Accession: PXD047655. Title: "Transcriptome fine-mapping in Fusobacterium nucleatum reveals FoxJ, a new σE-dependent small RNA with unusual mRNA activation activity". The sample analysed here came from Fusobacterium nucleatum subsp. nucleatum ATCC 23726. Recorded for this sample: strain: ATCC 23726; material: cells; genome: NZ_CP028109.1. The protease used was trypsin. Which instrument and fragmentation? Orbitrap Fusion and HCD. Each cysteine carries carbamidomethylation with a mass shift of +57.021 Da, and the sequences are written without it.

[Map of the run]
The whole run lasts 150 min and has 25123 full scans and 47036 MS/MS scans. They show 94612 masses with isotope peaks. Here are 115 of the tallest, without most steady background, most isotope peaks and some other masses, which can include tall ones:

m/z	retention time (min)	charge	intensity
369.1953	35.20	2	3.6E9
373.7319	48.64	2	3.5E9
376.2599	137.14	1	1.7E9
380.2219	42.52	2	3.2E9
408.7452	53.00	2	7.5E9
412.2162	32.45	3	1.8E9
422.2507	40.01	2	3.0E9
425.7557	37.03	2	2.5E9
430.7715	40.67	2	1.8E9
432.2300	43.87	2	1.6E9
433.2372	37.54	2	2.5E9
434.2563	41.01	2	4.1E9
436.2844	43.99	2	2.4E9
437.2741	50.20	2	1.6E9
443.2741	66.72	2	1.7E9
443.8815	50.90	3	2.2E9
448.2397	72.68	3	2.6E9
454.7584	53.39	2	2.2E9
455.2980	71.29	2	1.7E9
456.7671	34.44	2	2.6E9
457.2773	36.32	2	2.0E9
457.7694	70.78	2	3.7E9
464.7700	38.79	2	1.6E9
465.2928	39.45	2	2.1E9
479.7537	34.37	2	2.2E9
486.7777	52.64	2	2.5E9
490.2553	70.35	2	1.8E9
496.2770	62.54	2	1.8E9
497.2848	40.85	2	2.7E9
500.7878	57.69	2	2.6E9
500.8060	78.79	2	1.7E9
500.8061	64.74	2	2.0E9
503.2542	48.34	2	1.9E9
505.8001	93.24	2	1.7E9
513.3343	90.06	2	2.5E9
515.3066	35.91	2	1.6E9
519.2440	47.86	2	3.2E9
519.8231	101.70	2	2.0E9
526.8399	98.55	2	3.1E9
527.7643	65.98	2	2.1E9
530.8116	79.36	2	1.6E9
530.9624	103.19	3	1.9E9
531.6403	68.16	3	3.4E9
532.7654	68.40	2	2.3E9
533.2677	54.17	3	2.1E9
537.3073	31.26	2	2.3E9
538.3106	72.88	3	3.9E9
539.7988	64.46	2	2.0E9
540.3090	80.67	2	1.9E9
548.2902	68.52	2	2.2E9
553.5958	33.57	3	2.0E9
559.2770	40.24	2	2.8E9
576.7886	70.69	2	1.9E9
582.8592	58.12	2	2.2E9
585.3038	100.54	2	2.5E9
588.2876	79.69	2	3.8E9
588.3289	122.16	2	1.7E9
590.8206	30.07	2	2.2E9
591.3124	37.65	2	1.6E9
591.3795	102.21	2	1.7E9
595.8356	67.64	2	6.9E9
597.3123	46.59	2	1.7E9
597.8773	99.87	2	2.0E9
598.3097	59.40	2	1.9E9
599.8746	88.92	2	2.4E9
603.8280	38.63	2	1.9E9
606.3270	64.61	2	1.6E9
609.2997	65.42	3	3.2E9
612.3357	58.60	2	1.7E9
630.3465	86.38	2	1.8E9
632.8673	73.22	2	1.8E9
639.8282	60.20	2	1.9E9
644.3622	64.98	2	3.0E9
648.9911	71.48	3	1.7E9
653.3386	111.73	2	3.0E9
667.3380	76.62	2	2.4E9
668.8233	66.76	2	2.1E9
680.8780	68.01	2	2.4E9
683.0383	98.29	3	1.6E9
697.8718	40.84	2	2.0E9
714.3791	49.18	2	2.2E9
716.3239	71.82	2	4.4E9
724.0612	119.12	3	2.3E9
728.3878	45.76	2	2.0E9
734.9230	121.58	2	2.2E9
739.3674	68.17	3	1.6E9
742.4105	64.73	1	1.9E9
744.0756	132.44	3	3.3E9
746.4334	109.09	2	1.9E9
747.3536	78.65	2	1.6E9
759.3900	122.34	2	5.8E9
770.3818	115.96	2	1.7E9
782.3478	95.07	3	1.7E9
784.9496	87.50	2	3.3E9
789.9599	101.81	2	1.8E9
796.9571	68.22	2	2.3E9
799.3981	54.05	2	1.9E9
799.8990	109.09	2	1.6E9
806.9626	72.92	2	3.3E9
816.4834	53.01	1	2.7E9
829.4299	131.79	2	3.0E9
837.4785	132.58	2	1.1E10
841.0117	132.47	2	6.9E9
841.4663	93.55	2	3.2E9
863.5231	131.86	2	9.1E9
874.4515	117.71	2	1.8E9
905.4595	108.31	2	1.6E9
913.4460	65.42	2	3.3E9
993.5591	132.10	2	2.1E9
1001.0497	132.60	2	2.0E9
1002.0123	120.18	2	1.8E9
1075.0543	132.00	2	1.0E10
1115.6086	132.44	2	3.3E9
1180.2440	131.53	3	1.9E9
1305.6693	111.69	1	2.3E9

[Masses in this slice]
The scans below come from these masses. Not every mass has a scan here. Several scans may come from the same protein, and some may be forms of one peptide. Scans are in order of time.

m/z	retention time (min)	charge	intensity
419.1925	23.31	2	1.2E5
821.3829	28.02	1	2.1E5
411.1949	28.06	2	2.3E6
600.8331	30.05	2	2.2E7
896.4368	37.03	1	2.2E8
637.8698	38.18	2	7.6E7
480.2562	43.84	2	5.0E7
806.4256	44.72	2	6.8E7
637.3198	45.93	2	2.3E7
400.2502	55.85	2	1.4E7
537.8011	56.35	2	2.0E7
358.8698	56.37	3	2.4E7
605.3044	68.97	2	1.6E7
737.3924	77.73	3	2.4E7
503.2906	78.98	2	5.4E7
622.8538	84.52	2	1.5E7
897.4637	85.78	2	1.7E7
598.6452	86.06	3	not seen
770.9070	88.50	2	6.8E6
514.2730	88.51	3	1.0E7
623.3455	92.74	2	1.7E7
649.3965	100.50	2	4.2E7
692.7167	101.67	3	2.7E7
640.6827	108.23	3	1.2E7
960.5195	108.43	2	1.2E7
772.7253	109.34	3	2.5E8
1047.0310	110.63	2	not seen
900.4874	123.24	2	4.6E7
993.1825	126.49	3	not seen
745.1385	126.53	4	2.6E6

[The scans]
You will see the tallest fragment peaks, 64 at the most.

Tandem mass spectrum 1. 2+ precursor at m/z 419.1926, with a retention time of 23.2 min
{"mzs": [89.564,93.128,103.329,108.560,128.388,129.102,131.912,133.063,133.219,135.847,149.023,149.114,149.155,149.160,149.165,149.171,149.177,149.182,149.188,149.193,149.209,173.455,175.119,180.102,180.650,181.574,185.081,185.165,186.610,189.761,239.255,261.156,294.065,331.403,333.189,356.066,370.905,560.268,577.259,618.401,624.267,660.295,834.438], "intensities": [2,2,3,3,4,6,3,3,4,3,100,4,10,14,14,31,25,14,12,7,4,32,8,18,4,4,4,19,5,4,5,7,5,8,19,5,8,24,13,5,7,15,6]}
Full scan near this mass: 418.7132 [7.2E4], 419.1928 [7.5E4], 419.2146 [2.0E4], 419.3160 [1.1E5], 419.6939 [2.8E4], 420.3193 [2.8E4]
Peptide: IM(ox)EDTGR
Certainty: fairly confident, 90%
Close rivals: n/a
From: DUF2179 domain-containing protein (HMPREF0397_1380, D5RDU5)
Peak assignments: [(175.119, "y1"), (333.189, "y3"), (577.259, "y5"), (660.295, "y6-CH4SO")]

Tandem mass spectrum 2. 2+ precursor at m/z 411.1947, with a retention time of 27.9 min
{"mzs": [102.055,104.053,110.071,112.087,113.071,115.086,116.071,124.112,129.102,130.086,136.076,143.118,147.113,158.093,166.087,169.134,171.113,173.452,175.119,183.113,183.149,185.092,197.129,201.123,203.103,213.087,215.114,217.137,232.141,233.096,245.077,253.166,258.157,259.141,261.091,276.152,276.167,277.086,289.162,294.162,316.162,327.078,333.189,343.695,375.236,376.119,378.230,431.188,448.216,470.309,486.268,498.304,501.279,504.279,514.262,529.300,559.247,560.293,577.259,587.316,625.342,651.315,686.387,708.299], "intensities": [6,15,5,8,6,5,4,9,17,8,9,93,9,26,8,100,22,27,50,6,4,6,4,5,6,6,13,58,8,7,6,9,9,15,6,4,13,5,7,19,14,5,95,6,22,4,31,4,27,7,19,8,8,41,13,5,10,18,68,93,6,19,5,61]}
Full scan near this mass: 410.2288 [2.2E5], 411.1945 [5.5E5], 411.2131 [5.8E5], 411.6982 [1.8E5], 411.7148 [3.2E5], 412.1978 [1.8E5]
Against scan 1, this peptide measures about 16.00 Da lighter. Recurring here: that scan's y1, y3 and y5.
Peptide: IMEDTGR
Certainty: confident, 99%
Close rivals: n/a
From: DUF2179 domain-containing protein (HMPREF0397_1380, D5RDU5)
Peak assignments: [(102.055, "imm E"), (104.053, "imm M"), (112.087, "imm R-NH3"), (158.093, "y1-NH3"), (175.119, "y1"), (215.114, "y2-NH3"), (217.137, "a2"), (232.141, "y2"), (316.162, "y3-NH3"), (333.189, "y3"), (376.119, "internal MED"), (431.188, "y4-NH3"), (448.216, "y4"), (559.247, "y5-H2O"), (577.259, "y5"), (708.299, "y6")]

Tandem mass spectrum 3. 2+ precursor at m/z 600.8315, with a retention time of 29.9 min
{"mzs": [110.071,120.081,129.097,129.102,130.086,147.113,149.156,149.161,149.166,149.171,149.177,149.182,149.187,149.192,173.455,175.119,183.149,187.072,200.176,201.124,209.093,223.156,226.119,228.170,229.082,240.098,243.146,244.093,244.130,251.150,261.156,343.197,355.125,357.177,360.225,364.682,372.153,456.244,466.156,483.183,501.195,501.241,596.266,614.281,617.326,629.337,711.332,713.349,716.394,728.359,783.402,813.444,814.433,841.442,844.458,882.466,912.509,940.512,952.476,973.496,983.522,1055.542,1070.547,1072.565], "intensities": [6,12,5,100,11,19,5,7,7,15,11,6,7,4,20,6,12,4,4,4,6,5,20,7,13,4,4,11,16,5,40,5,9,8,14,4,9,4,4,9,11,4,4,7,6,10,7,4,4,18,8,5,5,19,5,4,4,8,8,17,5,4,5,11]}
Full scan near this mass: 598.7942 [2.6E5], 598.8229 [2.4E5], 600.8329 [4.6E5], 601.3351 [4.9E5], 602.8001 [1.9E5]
Peptide: KVEQDQIVNK
Certainty: confident, 99%
Close rivals: n/a
From: Glycosyltransferase, group 2 family protein (HMPREF0397_0557, D5RBH2)
Peak assignments: [(129.102, "y1-H2O"), (130.086, "y1-NH3"), (147.113, "y1"), (200.176, "a2"), (228.170, "b2"), (243.146, "y2-H2O"), (244.130, "y2-NH3"), (261.156, "y2"), (343.197, "y3-NH3"), (357.177, "internal VEQ"), (360.225, "y3"), (364.682, "b6(2+)"), (372.153, "internal QDQ"), (456.244, "internal DQIV"), (501.195, "internal EQDQ"), (711.332, "b6-NH3"), (716.394, "y6"), (728.359, "b6"), (813.444, "a7"), (841.442, "b7"), (844.458, "y7"), (940.512, "b8"), (973.496, "y8"), (1055.542, "y9-NH3"), (1072.565, "y9")]

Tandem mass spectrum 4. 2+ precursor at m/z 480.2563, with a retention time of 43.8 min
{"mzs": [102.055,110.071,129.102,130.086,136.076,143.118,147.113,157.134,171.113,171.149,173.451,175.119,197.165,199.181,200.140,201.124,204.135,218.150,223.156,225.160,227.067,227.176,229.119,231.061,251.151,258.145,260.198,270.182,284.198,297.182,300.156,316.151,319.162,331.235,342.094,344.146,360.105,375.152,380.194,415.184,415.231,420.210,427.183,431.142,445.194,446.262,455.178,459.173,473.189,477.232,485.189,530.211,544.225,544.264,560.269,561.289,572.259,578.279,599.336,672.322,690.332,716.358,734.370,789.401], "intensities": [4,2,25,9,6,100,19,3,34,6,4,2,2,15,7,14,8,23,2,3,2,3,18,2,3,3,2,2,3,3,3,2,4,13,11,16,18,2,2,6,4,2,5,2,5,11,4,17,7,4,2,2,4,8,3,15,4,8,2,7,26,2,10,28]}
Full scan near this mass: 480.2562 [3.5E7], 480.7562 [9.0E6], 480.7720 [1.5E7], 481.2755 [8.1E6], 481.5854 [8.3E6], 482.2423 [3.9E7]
Peptide: AVVEDDLAK
Certainty: confident, 99%
Close rivals: n/a
From: Porphobilinogen deaminase (hemC, D5RAQ3)
Peak assignments: [(102.055, "imm E"), (129.102, "y1-H2O"), (130.086, "y1-NH3"), (143.118, "a2"), (147.113, "y1"), (171.113, "b2"), (200.140, "y2-H2O"), (201.124, "y2-NH3"), (218.150, "y2"), (229.119, "internal VE"), (231.061, "internal DD"), (270.182, "b3"), (300.156, "internal DLA"), (331.235, "y3"), (342.094, "internal EDD-H2O"), (344.146, "internal VED"), (360.105, "internal EDD"), (415.184, "internal DDLA"), (446.262, "y4"), (459.173, "internal VEDD"), (473.189, "internal EDDL"), (544.264, "y5-NH3"), (561.289, "y5"), (672.322, "y6-H2O"), (690.332, "y6"), (789.401, "y7")]

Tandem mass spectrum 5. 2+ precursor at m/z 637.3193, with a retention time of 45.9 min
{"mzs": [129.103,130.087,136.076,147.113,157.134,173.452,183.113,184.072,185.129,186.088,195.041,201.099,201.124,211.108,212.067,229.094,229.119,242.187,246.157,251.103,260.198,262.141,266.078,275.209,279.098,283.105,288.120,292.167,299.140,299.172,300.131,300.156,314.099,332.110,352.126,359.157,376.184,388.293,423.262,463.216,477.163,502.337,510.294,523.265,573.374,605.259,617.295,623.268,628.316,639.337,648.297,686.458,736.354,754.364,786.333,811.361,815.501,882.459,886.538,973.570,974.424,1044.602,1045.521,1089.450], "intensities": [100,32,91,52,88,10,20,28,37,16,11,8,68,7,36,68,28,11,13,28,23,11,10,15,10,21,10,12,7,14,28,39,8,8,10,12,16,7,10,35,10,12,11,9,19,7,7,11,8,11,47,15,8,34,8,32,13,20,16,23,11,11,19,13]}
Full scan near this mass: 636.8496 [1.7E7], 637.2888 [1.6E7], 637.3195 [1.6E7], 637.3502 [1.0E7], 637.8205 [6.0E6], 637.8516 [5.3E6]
Peptide: EVYKDESYLK
Certainty: confident, 99%
Close rivals: n/a
From: FtsX extracellular domain-containing protein (HMPREF0397_1429, D5RDZ4)
Peak assignments: [(129.103, "y1-H2O"), (130.087, "y1-NH3"), (136.076, "imm Y"), (147.113, "y1"), (201.124, "a2"), (211.108, "b2-H2O"), (229.119, "b2"), (242.187, "y2-H2O"), (260.198, "y2"), (314.099, "internal DES-H2O"), (332.110, "internal DES"), (423.262, "y3"), (510.294, "y4"), (523.265, "y8(2+)"), (617.295, "b5-H2O"), (628.316, "precursor-H2O(2+)"), (639.337, "y5"), (736.354, "y6-H2O"), (754.364, "y6"), (882.459, "y7"), (1045.521, "y8")]
Further peaks fit a co-eluting peptide: NNASAEIANLKK, 2+, precursor 636.85. Ions: b2 229.094, y2 275.209, b3 300.131, y3 388.293, y4 502.337, y5 573.374, y6 686.458, y7 815.501, y8 886.538, y9 973.570, y10 1044.602

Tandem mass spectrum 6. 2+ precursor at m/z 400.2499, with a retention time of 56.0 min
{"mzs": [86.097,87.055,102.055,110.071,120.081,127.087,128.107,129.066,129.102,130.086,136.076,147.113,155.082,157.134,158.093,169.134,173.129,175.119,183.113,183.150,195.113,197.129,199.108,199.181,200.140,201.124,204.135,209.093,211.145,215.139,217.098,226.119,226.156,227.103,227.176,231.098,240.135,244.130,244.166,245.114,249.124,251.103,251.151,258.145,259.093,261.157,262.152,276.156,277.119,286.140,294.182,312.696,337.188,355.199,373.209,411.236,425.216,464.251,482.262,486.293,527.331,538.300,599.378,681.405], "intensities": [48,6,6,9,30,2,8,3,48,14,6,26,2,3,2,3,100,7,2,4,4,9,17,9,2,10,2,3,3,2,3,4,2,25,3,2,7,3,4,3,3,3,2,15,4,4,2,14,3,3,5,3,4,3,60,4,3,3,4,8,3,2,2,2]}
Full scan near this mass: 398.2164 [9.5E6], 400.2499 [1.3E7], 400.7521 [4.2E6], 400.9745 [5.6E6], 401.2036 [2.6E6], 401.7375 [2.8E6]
Peptide: SIILPEK
Certainty: fairly confident, 90%
Close rivals: SLILPEK (doubtful, 10%)
I/L variants: identical fragment masses.
From: Uncharacterized protein (HMPREF0397_0411, D5RB26)
Peak assignments (first sequence): [(86.097, "imm L/I"), (102.055, "imm E"), (129.102, "y1-H2O"), (130.086, "y1-NH3"), (147.113, "y1"), (173.129, "a2"), (183.113, "b2-H2O"), (183.150, "internal LP-CO"), (199.108, "internal PE-CO"), (199.181, "internal II-CO"), (201.124, "b2"), (209.093, "internal PE-H2O"), (211.145, "internal LP"), (227.103, "internal PE"), (227.176, "internal II"), (258.145, "y2-H2O"), (276.156, "y2"), (355.199, "y3-H2O"), (373.209, "y3"), (486.293, "y4"), (599.378, "y5")]

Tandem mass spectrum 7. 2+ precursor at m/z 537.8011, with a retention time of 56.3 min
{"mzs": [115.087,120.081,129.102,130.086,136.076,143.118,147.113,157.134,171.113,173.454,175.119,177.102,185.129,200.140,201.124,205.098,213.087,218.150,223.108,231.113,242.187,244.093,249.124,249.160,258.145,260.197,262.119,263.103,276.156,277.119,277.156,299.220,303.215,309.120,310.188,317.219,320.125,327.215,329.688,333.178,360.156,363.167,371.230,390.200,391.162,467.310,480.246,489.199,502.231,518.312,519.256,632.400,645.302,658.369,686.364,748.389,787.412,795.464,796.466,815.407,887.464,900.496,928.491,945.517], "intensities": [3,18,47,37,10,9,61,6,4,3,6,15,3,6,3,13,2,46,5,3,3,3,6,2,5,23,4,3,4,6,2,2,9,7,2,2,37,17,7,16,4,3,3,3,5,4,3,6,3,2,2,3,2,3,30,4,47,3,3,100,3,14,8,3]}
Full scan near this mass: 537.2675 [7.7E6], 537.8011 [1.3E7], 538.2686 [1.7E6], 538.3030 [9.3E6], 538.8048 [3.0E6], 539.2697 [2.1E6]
Peptide: AVRPDFEIK
Certainty: confident, 98%
Close rivals: n/a
From: Porphobilinogen deaminase (hemC, D5RAQ3)
Peak assignments: [(120.081, "imm F"), (129.102, "y1-H2O"), (130.086, "y1-NH3"), (143.118, "a2"), (147.113, "y1"), (171.113, "b2"), (213.087, "internal PD"), (242.187, "y2-H2O"), (249.124, "internal FE-CO"), (260.197, "y2"), (263.103, "internal DF"), (277.119, "internal FE"), (299.220, "a3"), (310.188, "b3-NH3"), (327.215, "b3"), (360.156, "internal PDF"), (371.230, "y3-H2O"), (390.200, "internal FEI"), (489.199, "internal PDFE"), (658.369, "a6"), (686.364, "b6"), (748.389, "y6"), (787.412, "a7"), (815.407, "b7"), (887.464, "y7-NH3"), (900.496, "a8"), (928.491, "b8")]

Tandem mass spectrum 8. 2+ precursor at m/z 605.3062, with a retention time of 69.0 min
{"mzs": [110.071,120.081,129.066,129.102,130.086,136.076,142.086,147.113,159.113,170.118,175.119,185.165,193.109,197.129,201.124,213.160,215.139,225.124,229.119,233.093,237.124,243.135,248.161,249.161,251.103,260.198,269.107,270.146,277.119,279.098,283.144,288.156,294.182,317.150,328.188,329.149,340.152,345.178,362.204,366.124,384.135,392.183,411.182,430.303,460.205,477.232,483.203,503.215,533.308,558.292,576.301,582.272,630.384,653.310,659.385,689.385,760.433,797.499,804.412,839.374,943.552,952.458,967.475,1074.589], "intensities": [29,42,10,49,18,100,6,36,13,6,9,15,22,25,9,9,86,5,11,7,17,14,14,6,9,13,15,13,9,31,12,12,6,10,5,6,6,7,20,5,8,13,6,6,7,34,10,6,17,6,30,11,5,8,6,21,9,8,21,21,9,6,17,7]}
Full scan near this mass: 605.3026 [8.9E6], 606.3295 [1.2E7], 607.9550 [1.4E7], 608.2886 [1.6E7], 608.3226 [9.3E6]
Peptide: EIYDLVDNTK
Certainty: confident, 99%
Close rivals: n/a
From: Glycosyltransferase, group 2 family protein (HMPREF0397_0557, D5RBH2)
Peak assignments: [(129.102, "y1-H2O"), (130.086, "y1-NH3"), (136.076, "imm Y"), (147.113, "y1"), (185.165, "internal LV-CO"), (201.124, "internal DL-CO"), (213.160, "internal LV"), (215.139, "a2"), (225.124, "b2-H2O"), (229.119, "internal DL"), (243.135, "b2"), (248.161, "y2"), (251.103, "internal YD-CO"), (279.098, "internal YD"), (328.188, "internal DLV"), (329.149, "internal VDN"), (345.178, "y3-NH3"), (362.204, "y3"), (392.183, "internal IYD"), (460.205, "y4-NH3"), (477.232, "y4"), (503.215, "b4-H2O"), (558.292, "y5-H2O"), (576.301, "y5"), (689.385, "y6"), (804.412, "y7"), (967.475, "y8")]

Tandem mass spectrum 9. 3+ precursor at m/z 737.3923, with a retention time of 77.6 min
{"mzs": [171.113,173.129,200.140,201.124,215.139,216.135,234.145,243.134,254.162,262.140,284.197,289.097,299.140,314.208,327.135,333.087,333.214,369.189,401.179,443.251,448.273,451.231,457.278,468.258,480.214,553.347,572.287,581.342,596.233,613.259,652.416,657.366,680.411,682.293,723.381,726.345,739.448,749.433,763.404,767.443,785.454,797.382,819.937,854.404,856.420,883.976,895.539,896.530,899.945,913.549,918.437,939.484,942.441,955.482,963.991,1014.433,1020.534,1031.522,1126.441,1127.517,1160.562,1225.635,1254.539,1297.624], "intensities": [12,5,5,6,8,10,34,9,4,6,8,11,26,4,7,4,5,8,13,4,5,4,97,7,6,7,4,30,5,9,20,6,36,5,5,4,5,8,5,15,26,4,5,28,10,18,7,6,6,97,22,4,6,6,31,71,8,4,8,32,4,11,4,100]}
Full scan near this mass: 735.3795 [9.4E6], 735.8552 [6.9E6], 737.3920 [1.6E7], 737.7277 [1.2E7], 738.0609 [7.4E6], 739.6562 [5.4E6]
Peptide: GLICGAIPDREDPRDVLVSK
Certainty: fairly confident, 90%
Close rivals: n/a
From: Porphobilinogen deaminase (hemC, D5RAQ3)
Peak assignments: [(171.113, "b2"), (215.139, "y4-NH3(2+)"), (216.135, "y2-H2O"), (234.145, "y2"), (254.162, "internal PR"), (284.197, "b3"), (289.097, "internal CGA"), (333.214, "y3"), (369.189, "internal PDR"), (401.179, "internal DRE"), (448.273, "y8-H2O(2+)"), (457.278, "y8(2+)"), (468.258, "internal PRDV"), (572.287, "b6"), (581.342, "internal PRDVL"), (613.259, "internal PDRED"), (657.366, "y11(2+)"), (680.411, "internal PRDVLV"), (763.404, "y13(2+)"), (883.976, "y16(2+)"), (895.539, "y8-H2O"), (896.530, "y8-NH3"), (913.549, "y8"), (939.484, "b17(2+)"), (955.482, "y17-NH3(2+)"), (963.991, "y17(2+)"), (1020.534, "y18(2+)"), (1297.624, "b12")]

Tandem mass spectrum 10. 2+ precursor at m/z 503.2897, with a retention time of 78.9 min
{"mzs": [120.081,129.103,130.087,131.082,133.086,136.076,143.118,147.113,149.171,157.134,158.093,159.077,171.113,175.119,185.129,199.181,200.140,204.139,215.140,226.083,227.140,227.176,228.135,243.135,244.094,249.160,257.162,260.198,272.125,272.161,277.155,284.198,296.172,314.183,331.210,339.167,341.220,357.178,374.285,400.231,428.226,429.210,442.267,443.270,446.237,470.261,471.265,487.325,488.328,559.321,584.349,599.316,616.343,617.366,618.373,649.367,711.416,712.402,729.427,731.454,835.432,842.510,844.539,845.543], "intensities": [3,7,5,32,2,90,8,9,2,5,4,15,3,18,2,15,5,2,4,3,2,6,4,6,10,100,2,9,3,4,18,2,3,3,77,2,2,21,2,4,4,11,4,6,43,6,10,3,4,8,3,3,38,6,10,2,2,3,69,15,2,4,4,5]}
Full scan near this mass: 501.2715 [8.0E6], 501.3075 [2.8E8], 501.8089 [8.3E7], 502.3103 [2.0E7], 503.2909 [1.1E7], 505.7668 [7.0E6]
Peptide: YILGIDGVR
Certainty: confident, 99%
Close rivals: n/a
From: FtsX extracellular domain-containing protein (HMPREF0397_1429, D5RDZ4) (or a close relative)
Peak assignments: [(136.076, "imm Y"), (143.118, "internal LG-CO"), (158.093, "y1-NH3"), (171.113, "internal LG"), (175.119, "y1"), (199.181, "internal IL-CO"), (227.176, "internal IL"), (249.160, "a2"), (257.162, "y2-NH3"), (272.125, "internal DGV"), (277.155, "b2"), (284.198, "internal ILG"), (314.183, "y3-NH3"), (331.210, "y3"), (428.226, "y4-H2O"), (429.210, "y4-NH3"), (446.237, "y4"), (559.321, "y5"), (599.316, "y6-NH3"), (616.343, "y6"), (711.416, "y7-H2O"), (712.402, "y7-NH3"), (729.427, "y7"), (842.510, "y8")]

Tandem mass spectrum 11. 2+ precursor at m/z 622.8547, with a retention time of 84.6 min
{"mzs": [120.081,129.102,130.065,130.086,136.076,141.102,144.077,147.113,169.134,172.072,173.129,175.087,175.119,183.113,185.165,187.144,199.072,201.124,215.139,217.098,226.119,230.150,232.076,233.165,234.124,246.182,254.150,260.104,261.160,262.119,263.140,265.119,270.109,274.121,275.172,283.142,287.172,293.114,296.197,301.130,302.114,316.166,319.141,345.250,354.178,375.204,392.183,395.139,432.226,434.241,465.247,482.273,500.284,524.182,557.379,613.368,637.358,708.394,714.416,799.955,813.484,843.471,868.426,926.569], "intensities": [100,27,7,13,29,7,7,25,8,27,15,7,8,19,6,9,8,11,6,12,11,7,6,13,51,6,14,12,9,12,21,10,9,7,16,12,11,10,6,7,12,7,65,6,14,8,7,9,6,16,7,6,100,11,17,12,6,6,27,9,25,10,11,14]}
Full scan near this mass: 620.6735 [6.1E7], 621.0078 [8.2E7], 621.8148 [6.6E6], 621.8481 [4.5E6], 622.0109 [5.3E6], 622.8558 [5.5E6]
Peptide: NGFLVTLPQGAK
Certainty: confident, 99%
Close rivals: n/a
From: Porphobilinogen deaminase (hemC, D5RAQ3)
Peak assignments: [(120.081, "imm F"), (129.102, "y1-H2O"), (130.086, "y1-NH3"), (144.077, "a2"), (147.113, "y1"), (172.072, "b2"), (187.144, "internal TL-CO"), (201.124, "y2-NH3"), (215.139, "internal TL"), (226.119, "internal PQ"), (233.165, "internal FL-CO"), (261.160, "internal FL"), (275.172, "y3"), (283.142, "internal PQG"), (301.130, "b3-H2O"), (302.114, "b3-NH3"), (319.141, "b3"), (354.178, "internal PQGA"), (432.226, "b4"), (500.284, "y5"), (613.368, "y6"), (714.416, "y7"), (813.484, "y8"), (926.569, "y9")]

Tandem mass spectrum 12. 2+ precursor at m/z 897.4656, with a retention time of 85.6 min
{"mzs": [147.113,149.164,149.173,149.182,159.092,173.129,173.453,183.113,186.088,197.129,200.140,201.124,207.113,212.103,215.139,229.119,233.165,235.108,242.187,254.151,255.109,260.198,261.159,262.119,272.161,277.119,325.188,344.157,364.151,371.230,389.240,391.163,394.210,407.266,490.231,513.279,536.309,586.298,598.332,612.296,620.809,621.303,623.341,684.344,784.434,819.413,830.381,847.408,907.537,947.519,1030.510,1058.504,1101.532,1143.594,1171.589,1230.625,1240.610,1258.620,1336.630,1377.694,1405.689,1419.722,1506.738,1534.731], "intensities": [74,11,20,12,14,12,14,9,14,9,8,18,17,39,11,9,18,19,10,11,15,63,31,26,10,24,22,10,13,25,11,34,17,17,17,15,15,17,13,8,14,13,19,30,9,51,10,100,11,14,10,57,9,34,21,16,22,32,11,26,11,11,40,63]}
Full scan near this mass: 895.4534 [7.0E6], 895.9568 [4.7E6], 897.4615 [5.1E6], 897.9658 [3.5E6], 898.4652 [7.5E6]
Peptide: DRLQGNYPNLSFEIK
Certainty: confident, 99%
Close rivals: n/a
From: Porphobilinogen deaminase (hemC, D5RAQ3)
Peak assignments: [(147.113, "y1"), (173.129, "internal LS-CO"), (183.113, "internal LS-H2O"), (186.088, "internal QG"), (201.124, "internal LS"), (207.113, "internal SF-CO"), (212.103, "internal PN"), (235.108, "internal SF"), (242.187, "y2-H2O"), (255.109, "b2-NH3"), (260.198, "y2"), (277.119, "internal FE"), (325.188, "internal PNL"), (364.151, "internal SFE"), (371.230, "y3-H2O"), (389.240, "y3"), (513.279, "b4"), (536.309, "y4"), (586.298, "b10(2+)"), (620.809, "b11-H2O(2+)"), (621.303, "b11-NH3(2+)"), (623.341, "y5"), (684.344, "b6"), (819.413, "a7"), (830.381, "b7-NH3"), (847.408, "b7"), (947.519, "y8"), (1030.510, "a9"), (1058.504, "b9"), (1143.594, "a10"), (1171.589, "b10"), (1230.625, "a11"), (1240.610, "b11-H2O"), (1258.620, "b11"), (1377.694, "a12"), (1405.689, "b12"), (1506.738, "a13"), (1534.731, "b13")]

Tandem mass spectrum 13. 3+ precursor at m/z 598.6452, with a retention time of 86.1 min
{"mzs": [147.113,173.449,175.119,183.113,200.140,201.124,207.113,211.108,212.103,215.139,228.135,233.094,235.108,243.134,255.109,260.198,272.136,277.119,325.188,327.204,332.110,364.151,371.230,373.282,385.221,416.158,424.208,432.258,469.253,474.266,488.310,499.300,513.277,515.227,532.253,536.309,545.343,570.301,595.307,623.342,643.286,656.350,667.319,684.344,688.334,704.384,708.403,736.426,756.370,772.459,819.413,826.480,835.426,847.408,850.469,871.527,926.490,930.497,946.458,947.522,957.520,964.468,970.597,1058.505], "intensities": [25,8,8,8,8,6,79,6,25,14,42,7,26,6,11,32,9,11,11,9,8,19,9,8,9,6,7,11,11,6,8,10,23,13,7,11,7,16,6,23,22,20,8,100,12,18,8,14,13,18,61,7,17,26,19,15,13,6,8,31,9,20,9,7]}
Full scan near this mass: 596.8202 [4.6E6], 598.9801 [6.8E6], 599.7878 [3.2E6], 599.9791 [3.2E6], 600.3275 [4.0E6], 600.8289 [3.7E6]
Same neutral mass as scan 12, in a different charge state and at about the same time. Shared peaks include that scan's b6, b7, b9, y1, y2, y4, y5 and y8.
Peptide: DRLQGNYPNLSFEIK
Certainty: confident, 99%
Close rivals: n/a
From: Porphobilinogen deaminase (hemC, D5RAQ3)
Peak assignments: [(147.113, "y1"), (255.109, "b2-NH3"), (260.198, "y2"), (272.136, "b2"), (325.188, "internal PNL"), (364.151, "internal SFE"), (371.230, "y3-H2O"), (385.221, "b3"), (424.208, "b7(2+)"), (474.266, "y8(2+)"), (513.277, "b4"), (536.309, "y4"), (570.301, "b5"), (623.342, "y5"), (656.350, "a6"), (667.319, "b6-NH3"), (684.344, "b6"), (688.334, "internal PNLSFE"), (736.426, "y6"), (819.413, "a7"), (847.408, "b7"), (850.469, "y7"), (930.497, "y8-NH3"), (947.522, "y8"), (1058.505, "b9")]
Further peaks fit a co-eluting peptide: HYDVQLIGGMVLHQGK, 3+, precursor 598.98. Ions: b3 416.158, y4 469.253, b4 515.227, b5 643.286, b6 756.370, y9 926.490

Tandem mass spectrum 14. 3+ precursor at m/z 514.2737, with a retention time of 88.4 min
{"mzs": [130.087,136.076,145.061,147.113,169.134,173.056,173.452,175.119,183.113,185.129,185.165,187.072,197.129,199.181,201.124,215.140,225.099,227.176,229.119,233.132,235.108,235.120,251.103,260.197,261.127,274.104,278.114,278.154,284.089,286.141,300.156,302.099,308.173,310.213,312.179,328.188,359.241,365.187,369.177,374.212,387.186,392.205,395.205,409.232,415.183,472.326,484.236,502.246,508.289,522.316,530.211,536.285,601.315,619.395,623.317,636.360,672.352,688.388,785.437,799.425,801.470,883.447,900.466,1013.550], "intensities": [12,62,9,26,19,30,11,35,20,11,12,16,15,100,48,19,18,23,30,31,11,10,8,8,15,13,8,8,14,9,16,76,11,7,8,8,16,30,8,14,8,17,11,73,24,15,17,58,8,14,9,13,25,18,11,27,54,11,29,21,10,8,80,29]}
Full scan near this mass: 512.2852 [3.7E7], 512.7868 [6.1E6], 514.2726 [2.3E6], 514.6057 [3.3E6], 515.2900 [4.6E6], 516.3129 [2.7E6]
Peptide: LLDGEIDIAVHSMK
Certainty: confident, 99%
Close rivals: n/a
From: Porphobilinogen deaminase (hemC, D5RAQ3)
Peak assignments: [(130.087, "y1-NH3"), (147.113, "y1"), (199.181, "a2"), (227.176, "b2"), (261.127, "y2-NH3"), (278.154, "y2"), (284.089, "internal DGE-H2O"), (286.141, "internal LDG"), (300.156, "internal GEI"), (302.099, "internal DGE"), (308.173, "internal AVH"), (365.187, "y3"), (395.205, "internal AVHS"), (415.183, "internal LDGE"), (484.236, "y4-H2O"), (502.246, "y4"), (601.315, "y5"), (672.352, "y6"), (785.437, "y7"), (900.466, "y8"), (1013.550, "y9")]

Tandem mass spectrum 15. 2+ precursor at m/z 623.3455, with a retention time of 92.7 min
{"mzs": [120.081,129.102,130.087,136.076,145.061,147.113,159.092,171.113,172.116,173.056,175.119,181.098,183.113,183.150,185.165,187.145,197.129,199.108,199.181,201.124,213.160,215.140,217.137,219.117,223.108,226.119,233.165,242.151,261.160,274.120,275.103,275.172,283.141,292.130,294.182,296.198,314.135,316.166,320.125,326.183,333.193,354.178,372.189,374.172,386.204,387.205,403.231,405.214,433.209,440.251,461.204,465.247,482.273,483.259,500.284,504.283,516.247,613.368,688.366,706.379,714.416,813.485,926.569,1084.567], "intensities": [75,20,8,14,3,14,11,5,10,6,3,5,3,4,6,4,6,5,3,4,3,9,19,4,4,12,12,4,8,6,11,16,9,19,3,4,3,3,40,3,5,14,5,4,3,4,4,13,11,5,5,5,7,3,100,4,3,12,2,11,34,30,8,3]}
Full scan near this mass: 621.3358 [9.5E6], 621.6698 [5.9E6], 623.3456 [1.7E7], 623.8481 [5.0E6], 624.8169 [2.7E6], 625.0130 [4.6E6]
Compared with scan 11, the neutral mass is about 0.98 Da heavier. Recurring here: scan 11's y1, y3, y5, y6, y7, y8 and y9. Moved by the same mass: that scan's b2 to 173.056, b3 to 320.125, b4 to 433.209.
Peptide: N(deam)GFLVTLPQGAK
Certainty: confident, 98%
Close rivals: n/a
From: Porphobilinogen deaminase (hemC, D5RAQ3)
Peak assignments: [(120.081, "imm F"), (129.102, "y1-H2O"), (130.087, "y1-NH3"), (145.061, "a2"), (147.113, "y1"), (173.056, "b2"), (185.165, "internal LV-CO"), (187.145, "internal TL-CO"), (197.129, "internal TL-H2O"), (201.124, "y2-NH3"), (213.160, "internal LV"), (215.140, "internal TL"), (226.119, "internal PQ"), (233.165, "internal FL-CO"), (261.160, "internal FL"), (275.172, "y3"), (283.141, "internal PQG"), (292.130, "a3"), (320.125, "b3"), (354.178, "internal PQGA"), (386.204, "y4-NH3"), (403.231, "y4"), (405.214, "a4"), (433.209, "b4"), (440.251, "internal TLPQ"), (483.259, "y5-NH3"), (500.284, "y5"), (613.368, "y6"), (714.416, "y7"), (813.485, "y8"), (926.569, "y9")]

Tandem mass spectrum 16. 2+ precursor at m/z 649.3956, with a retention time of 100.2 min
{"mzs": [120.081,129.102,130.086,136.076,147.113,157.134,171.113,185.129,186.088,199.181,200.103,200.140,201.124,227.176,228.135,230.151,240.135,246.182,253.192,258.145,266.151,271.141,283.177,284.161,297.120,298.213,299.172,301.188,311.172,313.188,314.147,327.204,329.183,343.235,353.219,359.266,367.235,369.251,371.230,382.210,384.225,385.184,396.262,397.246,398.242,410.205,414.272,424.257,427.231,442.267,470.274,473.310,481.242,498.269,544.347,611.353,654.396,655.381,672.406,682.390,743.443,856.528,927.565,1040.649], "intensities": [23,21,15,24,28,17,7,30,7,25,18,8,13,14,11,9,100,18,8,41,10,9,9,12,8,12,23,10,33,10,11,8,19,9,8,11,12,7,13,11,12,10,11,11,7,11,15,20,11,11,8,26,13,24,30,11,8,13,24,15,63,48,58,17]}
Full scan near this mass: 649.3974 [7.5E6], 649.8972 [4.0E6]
Peptide: GSILALAQANLVK
Certainty: confident, 99%
Close rivals: n/a
From: Porphobilinogen deaminase (hemC, D5RAQ3)
Peak assignments: [(129.102, "y1-H2O"), (130.086, "y1-NH3"), (147.113, "y1"), (157.134, "internal LA-CO"), (185.129, "internal LA"), (186.088, "internal AN"), (199.181, "internal IL-CO"), (200.103, "internal AQ"), (200.140, "internal NL-CO"), (201.124, "internal SI"), (227.176, "internal IL"), (228.135, "internal NL"), (230.151, "a3"), (240.135, "b3-H2O"), (246.182, "y2"), (258.145, "b3"), (271.141, "internal AQA"), (298.213, "internal ILA"), (299.172, "internal ANL"), (313.188, "internal LAQ"), (314.147, "internal QAN"), (327.204, "internal NLV"), (343.235, "a4"), (353.219, "b4-H2O"), (359.266, "y3"), (369.251, "internal LALA"), (371.230, "b4"), (384.225, "internal ALAQ"), (385.184, "internal AQAN"), (398.242, "internal ANLV"), (414.272, "a5"), (424.257, "b5-H2O"), (427.231, "internal QANL"), (442.267, "b5"), (473.310, "y4"), (544.347, "y5"), (655.381, "y6-NH3"), (672.406, "y6"), (743.443, "y7"), (856.528, "y8"), (927.565, "y9"), (1040.649, "y10")]

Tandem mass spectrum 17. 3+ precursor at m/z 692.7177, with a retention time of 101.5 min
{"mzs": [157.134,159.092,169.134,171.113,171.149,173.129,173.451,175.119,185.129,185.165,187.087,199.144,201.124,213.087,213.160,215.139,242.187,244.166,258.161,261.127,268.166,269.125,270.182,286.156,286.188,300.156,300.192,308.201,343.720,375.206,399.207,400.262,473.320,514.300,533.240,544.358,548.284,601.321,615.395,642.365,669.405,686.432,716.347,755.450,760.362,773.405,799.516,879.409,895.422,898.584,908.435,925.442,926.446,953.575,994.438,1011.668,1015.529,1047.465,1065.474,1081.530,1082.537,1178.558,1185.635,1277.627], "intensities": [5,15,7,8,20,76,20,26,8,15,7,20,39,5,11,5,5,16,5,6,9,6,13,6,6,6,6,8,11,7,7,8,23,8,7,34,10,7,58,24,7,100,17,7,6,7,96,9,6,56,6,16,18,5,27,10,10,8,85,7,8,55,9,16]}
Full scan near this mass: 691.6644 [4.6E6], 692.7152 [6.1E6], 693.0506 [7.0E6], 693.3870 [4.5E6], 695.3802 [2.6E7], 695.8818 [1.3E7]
Peptide: KLETEDYDAIVLAAAGLKR
Certainty: confident, 99%
Close rivals: n/a
From: Porphobilinogen deaminase (hemC, D5RAQ3)
Peak assignments: [(157.134, "internal AI-CO"), (171.113, "internal GL"), (175.119, "y1"), (185.129, "internal AI"), (185.165, "internal IV-CO"), (213.160, "internal IV"), (242.187, "b2"), (286.188, "y2-NH3"), (300.156, "internal DAI"), (308.201, "y6(2+)"), (343.720, "y7(2+)"), (400.262, "y8(2+)"), (473.320, "y4"), (533.240, "b9(2+)"), (544.358, "y5"), (601.321, "b5"), (615.395, "y6"), (669.405, "y7-NH3"), (686.432, "y7"), (716.347, "b6"), (799.516, "y8"), (879.409, "b7"), (898.584, "y9"), (994.438, "b8"), (1011.668, "y10"), (1047.465, "b9-H2O"), (1065.474, "b9"), (1178.558, "b10"), (1277.627, "b11")]

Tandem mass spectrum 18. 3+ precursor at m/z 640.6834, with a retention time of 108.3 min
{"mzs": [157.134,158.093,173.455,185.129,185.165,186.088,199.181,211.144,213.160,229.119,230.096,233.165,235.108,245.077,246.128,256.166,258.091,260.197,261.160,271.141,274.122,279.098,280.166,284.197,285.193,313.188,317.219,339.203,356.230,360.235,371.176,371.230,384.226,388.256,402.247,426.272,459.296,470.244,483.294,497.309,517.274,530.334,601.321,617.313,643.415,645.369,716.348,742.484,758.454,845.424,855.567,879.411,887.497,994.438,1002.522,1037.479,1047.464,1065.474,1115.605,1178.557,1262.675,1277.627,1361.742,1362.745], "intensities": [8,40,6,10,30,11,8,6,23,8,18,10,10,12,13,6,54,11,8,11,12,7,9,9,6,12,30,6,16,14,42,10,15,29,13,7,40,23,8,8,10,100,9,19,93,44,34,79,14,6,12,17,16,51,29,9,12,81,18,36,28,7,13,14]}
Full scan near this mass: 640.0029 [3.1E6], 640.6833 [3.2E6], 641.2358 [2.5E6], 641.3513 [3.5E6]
Against scan 17, this peptide measures about 156.10 Da lighter. Recurring here: that scan's b5, b6, b7, b8, b9, b10 and b11. Moved by the same mass: scan 17's y4 to 317.219 (y3 here), y5 to 388.256 (y4 here), y6 to 459.296 (y5 here), y7 to 530.334 (y6 here), y8 to 643.415 (y7 here).
Peptide: KLETEDYDAIVLAAAGLK
Certainty: confident, 99%
Close rivals: n/a
From: Porphobilinogen deaminase (hemC, D5RAQ3)
Peak assignments: [(157.134, "internal AI-CO"), (185.129, "internal AI"), (185.165, "internal IV-CO"), (213.160, "internal IV"), (245.077, "internal ED"), (256.166, "internal LAA"), (260.197, "y2"), (271.141, "internal AAAG"), (279.098, "internal DY"), (284.197, "internal AIV"), (313.188, "internal AAGL"), (317.219, "y3"), (371.230, "b3"), (388.256, "y4"), (459.296, "y5"), (517.274, "y15(3+)"), (530.334, "y6"), (601.321, "b5"), (643.415, "y7"), (716.348, "b6"), (742.484, "y8"), (855.567, "y9"), (879.411, "b7"), (994.438, "b8"), (1037.479, "a9"), (1047.464, "b9-H2O"), (1065.474, "b9"), (1178.557, "b10"), (1277.627, "b11")]
Further peaks fit a co-eluting peptide: NAPCIVFIDEIDAVGRK, 3+, precursor 639.67. Ions: b2 186.088, y3 360.235, y6 645.369, y7 758.454, y8 887.497, y9 1002.522, y10 1115.605, y11 1262.675, y12 1361.742

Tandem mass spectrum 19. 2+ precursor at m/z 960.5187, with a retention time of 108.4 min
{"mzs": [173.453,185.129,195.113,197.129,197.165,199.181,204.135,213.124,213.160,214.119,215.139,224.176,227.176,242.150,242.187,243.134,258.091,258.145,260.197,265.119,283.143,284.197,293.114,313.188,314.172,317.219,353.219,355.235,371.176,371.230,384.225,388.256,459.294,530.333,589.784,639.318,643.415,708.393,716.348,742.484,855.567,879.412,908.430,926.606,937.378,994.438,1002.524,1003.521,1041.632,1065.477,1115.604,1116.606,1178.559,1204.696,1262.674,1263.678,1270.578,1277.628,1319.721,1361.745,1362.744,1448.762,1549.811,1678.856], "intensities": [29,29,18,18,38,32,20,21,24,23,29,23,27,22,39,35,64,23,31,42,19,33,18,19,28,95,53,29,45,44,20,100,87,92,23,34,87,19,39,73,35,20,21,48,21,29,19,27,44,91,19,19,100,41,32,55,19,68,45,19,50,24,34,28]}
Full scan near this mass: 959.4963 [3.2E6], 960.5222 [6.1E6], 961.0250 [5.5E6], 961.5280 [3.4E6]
The same neutral mass as scan 18, at another charge and at about the same time. Recurring here: scan 18's y2, y3, y4, y5, y6, y7, y8 and y9.
Peptide: KLETEDYDAIVLAAAGLK
Certainty: confident, 99%
Close rivals: n/a
From: Porphobilinogen deaminase (hemC, D5RAQ3)
Peak assignments: [(185.129, "internal AI"), (213.160, "internal IV"), (214.119, "internal AAA"), (215.139, "internal LE-CO"), (224.176, "b2-H2O"), (242.150, "internal AGL"), (242.187, "b2"), (243.134, "internal LE"), (260.197, "y2"), (284.197, "internal AIV"), (313.188, "internal AAGL"), (317.219, "y3"), (353.219, "b3-H2O"), (355.235, "internal VLAA"), (371.230, "b3"), (388.256, "y4"), (459.294, "y5"), (530.333, "y6"), (589.784, "b10(2+)"), (639.318, "b11(2+)"), (643.415, "y7"), (716.348, "b6"), (742.484, "y8"), (855.567, "y9"), (879.412, "b7"), (926.606, "y10"), (994.438, "b8"), (1041.632, "y11"), (1065.477, "b9"), (1178.559, "b10"), (1204.696, "y12"), (1277.628, "b11"), (1319.721, "y13"), (1448.762, "y14"), (1549.811, "y15"), (1678.856, "y16")]

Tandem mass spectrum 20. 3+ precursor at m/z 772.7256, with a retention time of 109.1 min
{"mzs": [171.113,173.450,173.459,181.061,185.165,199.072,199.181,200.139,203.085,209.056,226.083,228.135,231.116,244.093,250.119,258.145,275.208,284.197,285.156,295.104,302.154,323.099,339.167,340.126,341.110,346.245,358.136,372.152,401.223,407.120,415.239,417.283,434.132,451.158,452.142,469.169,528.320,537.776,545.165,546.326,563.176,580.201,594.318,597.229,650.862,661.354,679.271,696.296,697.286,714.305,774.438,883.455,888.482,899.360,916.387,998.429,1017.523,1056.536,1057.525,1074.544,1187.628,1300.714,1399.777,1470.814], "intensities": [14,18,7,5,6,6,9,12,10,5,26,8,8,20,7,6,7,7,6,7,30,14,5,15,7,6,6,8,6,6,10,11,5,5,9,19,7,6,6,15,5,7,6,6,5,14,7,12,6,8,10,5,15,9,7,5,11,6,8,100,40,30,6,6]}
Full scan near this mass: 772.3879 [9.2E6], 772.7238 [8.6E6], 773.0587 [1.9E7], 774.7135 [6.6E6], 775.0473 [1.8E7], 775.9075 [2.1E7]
Peptide: no confident match
Seems to contain ions of: ENNEQVMAVLIGENLDEAAKK, 3+, precursor 772.39. Ions: b2 244.093, y2 275.208, y3 346.245, b3 358.136, y4 417.283, y5 546.326, y6 661.354, b6 714.305, y7 774.438, y8 888.482, b8 916.387, y9 1017.523, y10 1074.544, y11 1187.628, y12 1300.714, y13 1399.777, y14 1470.814

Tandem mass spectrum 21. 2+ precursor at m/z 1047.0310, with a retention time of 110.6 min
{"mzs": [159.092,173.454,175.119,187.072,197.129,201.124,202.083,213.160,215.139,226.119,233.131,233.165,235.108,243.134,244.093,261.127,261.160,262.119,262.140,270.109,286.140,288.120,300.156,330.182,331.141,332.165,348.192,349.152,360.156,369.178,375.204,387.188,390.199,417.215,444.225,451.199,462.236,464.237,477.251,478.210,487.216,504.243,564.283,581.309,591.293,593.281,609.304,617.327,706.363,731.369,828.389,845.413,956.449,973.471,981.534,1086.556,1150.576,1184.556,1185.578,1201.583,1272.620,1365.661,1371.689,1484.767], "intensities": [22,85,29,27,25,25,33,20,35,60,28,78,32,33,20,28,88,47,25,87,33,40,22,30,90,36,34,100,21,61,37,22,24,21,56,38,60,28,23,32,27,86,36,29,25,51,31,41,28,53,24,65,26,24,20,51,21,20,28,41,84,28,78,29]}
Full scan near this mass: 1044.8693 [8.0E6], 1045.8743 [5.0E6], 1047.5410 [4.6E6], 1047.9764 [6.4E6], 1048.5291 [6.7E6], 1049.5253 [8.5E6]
Peptide: IFNSFIVADLQNNLNQDK
Certainty: fairly confident, 90%
Close rivals: n/a
From: FtsX extracellular domain-containing protein (HMPREF0397_1429, D5RDZ4)
Peak assignments: [(187.072, "internal AD"), (202.083, "internal NS"), (213.160, "internal IV"), (233.165, "a2"), (235.108, "internal SF"), (244.093, "internal QD"), (261.160, "b2"), (262.119, "internal FN"), (262.140, "y2"), (286.140, "internal VAD"), (300.156, "internal ADL"), (330.182, "internal SFI-H2O"), (331.141, "internal FNS-H2O"), (348.192, "internal SFI"), (349.152, "internal FNS"), (375.204, "b3"), (390.199, "y3"), (444.225, "b4-H2O"), (462.236, "b4"), (487.216, "y4-NH3"), (504.243, "y4"), (581.309, "a5"), (591.293, "b5-H2O"), (609.304, "b5"), (617.327, "y5"), (731.369, "y6"), (828.389, "y7-NH3"), (845.413, "y7"), (956.449, "y8-NH3"), (973.471, "y8"), (1086.556, "y9"), (1184.556, "y10-NH3"), (1201.583, "y10"), (1272.620, "y11"), (1371.689, "y12"), (1484.767, "y13")]

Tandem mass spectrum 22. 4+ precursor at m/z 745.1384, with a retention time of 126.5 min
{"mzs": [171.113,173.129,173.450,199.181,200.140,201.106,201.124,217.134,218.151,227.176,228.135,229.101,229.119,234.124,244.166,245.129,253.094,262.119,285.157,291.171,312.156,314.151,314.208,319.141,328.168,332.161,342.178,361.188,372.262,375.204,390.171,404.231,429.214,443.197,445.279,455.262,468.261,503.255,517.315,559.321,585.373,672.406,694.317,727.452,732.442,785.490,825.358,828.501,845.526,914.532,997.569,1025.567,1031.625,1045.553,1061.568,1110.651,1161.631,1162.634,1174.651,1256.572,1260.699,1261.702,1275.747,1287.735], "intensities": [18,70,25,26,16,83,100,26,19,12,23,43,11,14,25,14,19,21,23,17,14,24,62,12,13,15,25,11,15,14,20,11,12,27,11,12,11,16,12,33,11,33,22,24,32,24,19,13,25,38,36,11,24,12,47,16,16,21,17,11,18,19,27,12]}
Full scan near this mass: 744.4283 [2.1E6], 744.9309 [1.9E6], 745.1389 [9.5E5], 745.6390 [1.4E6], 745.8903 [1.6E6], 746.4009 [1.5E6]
Peptide: IGNFMN(deam)GEVHGVPTFTPFSVIFNVKPK
Certainty: fairly confident, 90%
Close rivals: n/a
From: Phosphatidylglycerol--prolipoprotein diacylglyceryl transferase (lgt, Q8R6A3)
Peak assignments: [(171.113, "b2"), (244.166, "y2"), (285.157, "b3"), (372.262, "y3"), (585.373, "y5"), (732.442, "y6"), (828.501, "y7-NH3"), (845.526, "y7"), (1031.625, "y9"), (1256.572, "b12"), (1275.747, "y11")]

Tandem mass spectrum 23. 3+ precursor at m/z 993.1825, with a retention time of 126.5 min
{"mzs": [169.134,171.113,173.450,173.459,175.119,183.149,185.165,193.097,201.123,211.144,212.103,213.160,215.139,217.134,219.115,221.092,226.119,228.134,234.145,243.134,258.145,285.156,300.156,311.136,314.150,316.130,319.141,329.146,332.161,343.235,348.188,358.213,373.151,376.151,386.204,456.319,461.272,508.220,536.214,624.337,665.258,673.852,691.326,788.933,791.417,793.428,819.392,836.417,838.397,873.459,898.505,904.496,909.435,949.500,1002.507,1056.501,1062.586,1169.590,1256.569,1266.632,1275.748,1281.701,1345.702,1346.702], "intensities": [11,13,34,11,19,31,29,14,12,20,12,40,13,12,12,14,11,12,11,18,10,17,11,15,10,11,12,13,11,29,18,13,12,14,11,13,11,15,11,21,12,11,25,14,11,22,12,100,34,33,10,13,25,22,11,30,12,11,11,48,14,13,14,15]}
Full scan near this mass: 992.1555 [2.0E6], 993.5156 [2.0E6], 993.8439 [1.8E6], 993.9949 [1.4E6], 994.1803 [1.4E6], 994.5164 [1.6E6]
Peptide: IGNFMN(deam)GEVHGVPTFTPFSVIFNVKPK
Certainty: tentative, 45%
Close rivals: VTINSGISVTSNAGKGLSQGSIKDTVDNSK (doubtful, 5%); something else (tentative, 50%)
From: Phosphatidylglycerol--prolipoprotein diacylglyceryl transferase (lgt, Q8R6A3), if the peptide is right
Peak assignments (first sequence): [(171.113, "b2"), (285.156, "b3"), (358.213, "y6-NH3(2+)"), (1256.569, "b12"), (1275.748, "y11")]

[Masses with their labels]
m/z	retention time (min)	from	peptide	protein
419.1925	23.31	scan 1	IM(ox)EDTGR	DUF2179 domain-containing protein (D5RDU5)
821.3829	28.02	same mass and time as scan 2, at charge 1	IMEDTGR	DUF2179 domain-containing protein (D5RDU5)
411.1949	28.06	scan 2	IMEDTGR	DUF2179 domain-containing protein (D5RDU5)
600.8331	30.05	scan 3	KVEQDQIVNK	Glycosyltransferase, group 2 family protein (D5RBH2)
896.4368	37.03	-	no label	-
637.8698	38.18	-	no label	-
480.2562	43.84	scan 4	AVVEDDLAK	hemC
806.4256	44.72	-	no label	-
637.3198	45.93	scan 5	EVYKDESYLK	FtsX extracellular domain-containing protein (D5RDZ4)
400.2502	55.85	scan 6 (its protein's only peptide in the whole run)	SIILPEK	Uncharacterized protein (D5RB26) (rests on one peptide)
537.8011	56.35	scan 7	AVRPDFEIK	hemC
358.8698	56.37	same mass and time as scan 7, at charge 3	AVRPDFEIK	hemC
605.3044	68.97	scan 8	EIYDLVDNTK	Glycosyltransferase, group 2 family protein (D5RBH2)
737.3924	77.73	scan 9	GLICGAIPDREDPRDVLVSK	hemC
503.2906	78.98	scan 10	YILGIDGVR	FtsX extracellular domain-containing protein (D5RDZ4) (or a close relative)
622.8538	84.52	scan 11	NGFLVTLPQGAK	hemC
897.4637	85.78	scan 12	DRLQGNYPNLSFEIK	hemC
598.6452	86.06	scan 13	DRLQGNYPNLSFEIK	hemC
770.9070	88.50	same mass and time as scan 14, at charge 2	LLDGEIDIAVHSMK	hemC
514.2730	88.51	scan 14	LLDGEIDIAVHSMK	hemC
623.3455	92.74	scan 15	N(deam)GFLVTLPQGAK	hemC
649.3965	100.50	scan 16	GSILALAQANLVK	hemC
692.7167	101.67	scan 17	KLETEDYDAIVLAAAGLKR	hemC
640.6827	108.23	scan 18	KLETEDYDAIVLAAAGLK	hemC
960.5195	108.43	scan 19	KLETEDYDAIVLAAAGLK	hemC
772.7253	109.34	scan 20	no label	-
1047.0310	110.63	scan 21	IFNSFIVADLQNNLNQDK	FtsX extracellular domain-containing protein (D5RDZ4)
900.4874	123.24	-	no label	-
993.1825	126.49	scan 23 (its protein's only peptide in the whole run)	IGNFMN(deam)GEVHGVPTFTPFSVIFNVKPK (only a guess)	lgt, if the peptide is right (rests on one peptide)
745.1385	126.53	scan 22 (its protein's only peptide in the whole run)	IGNFMN(deam)GEVHGVPTFTPFSVIFNVKPK	lgt (rests on one peptide)

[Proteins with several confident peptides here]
- Scans 3 and 8: 2 peptides of Glycosyltransferase, group 2 family protein (HMPREF0397_0557, D5RBH2). These scans cover residues 144-163 of its 286 residues.
- Scans 4, 7, 9, 11, 12, 13, 14, 15, 16, 17, 18 and 19: 9 peptides of Porphobilinogen deaminase (hemC, D5RAQ3). These scans cover residues 11-38, 71-84, 93-124, 138-146, 158-176 and 272-280 of its 298 residues.
- Scans 5, 10 and 21: 3 peptides of FtsX extracellular domain-containing protein (HMPREF0397_1429, D5RDZ4). These scans cover residues 51-68, 75-83 and 141-150 of its 308 residues. 1 of the peptides could also come from a close relative.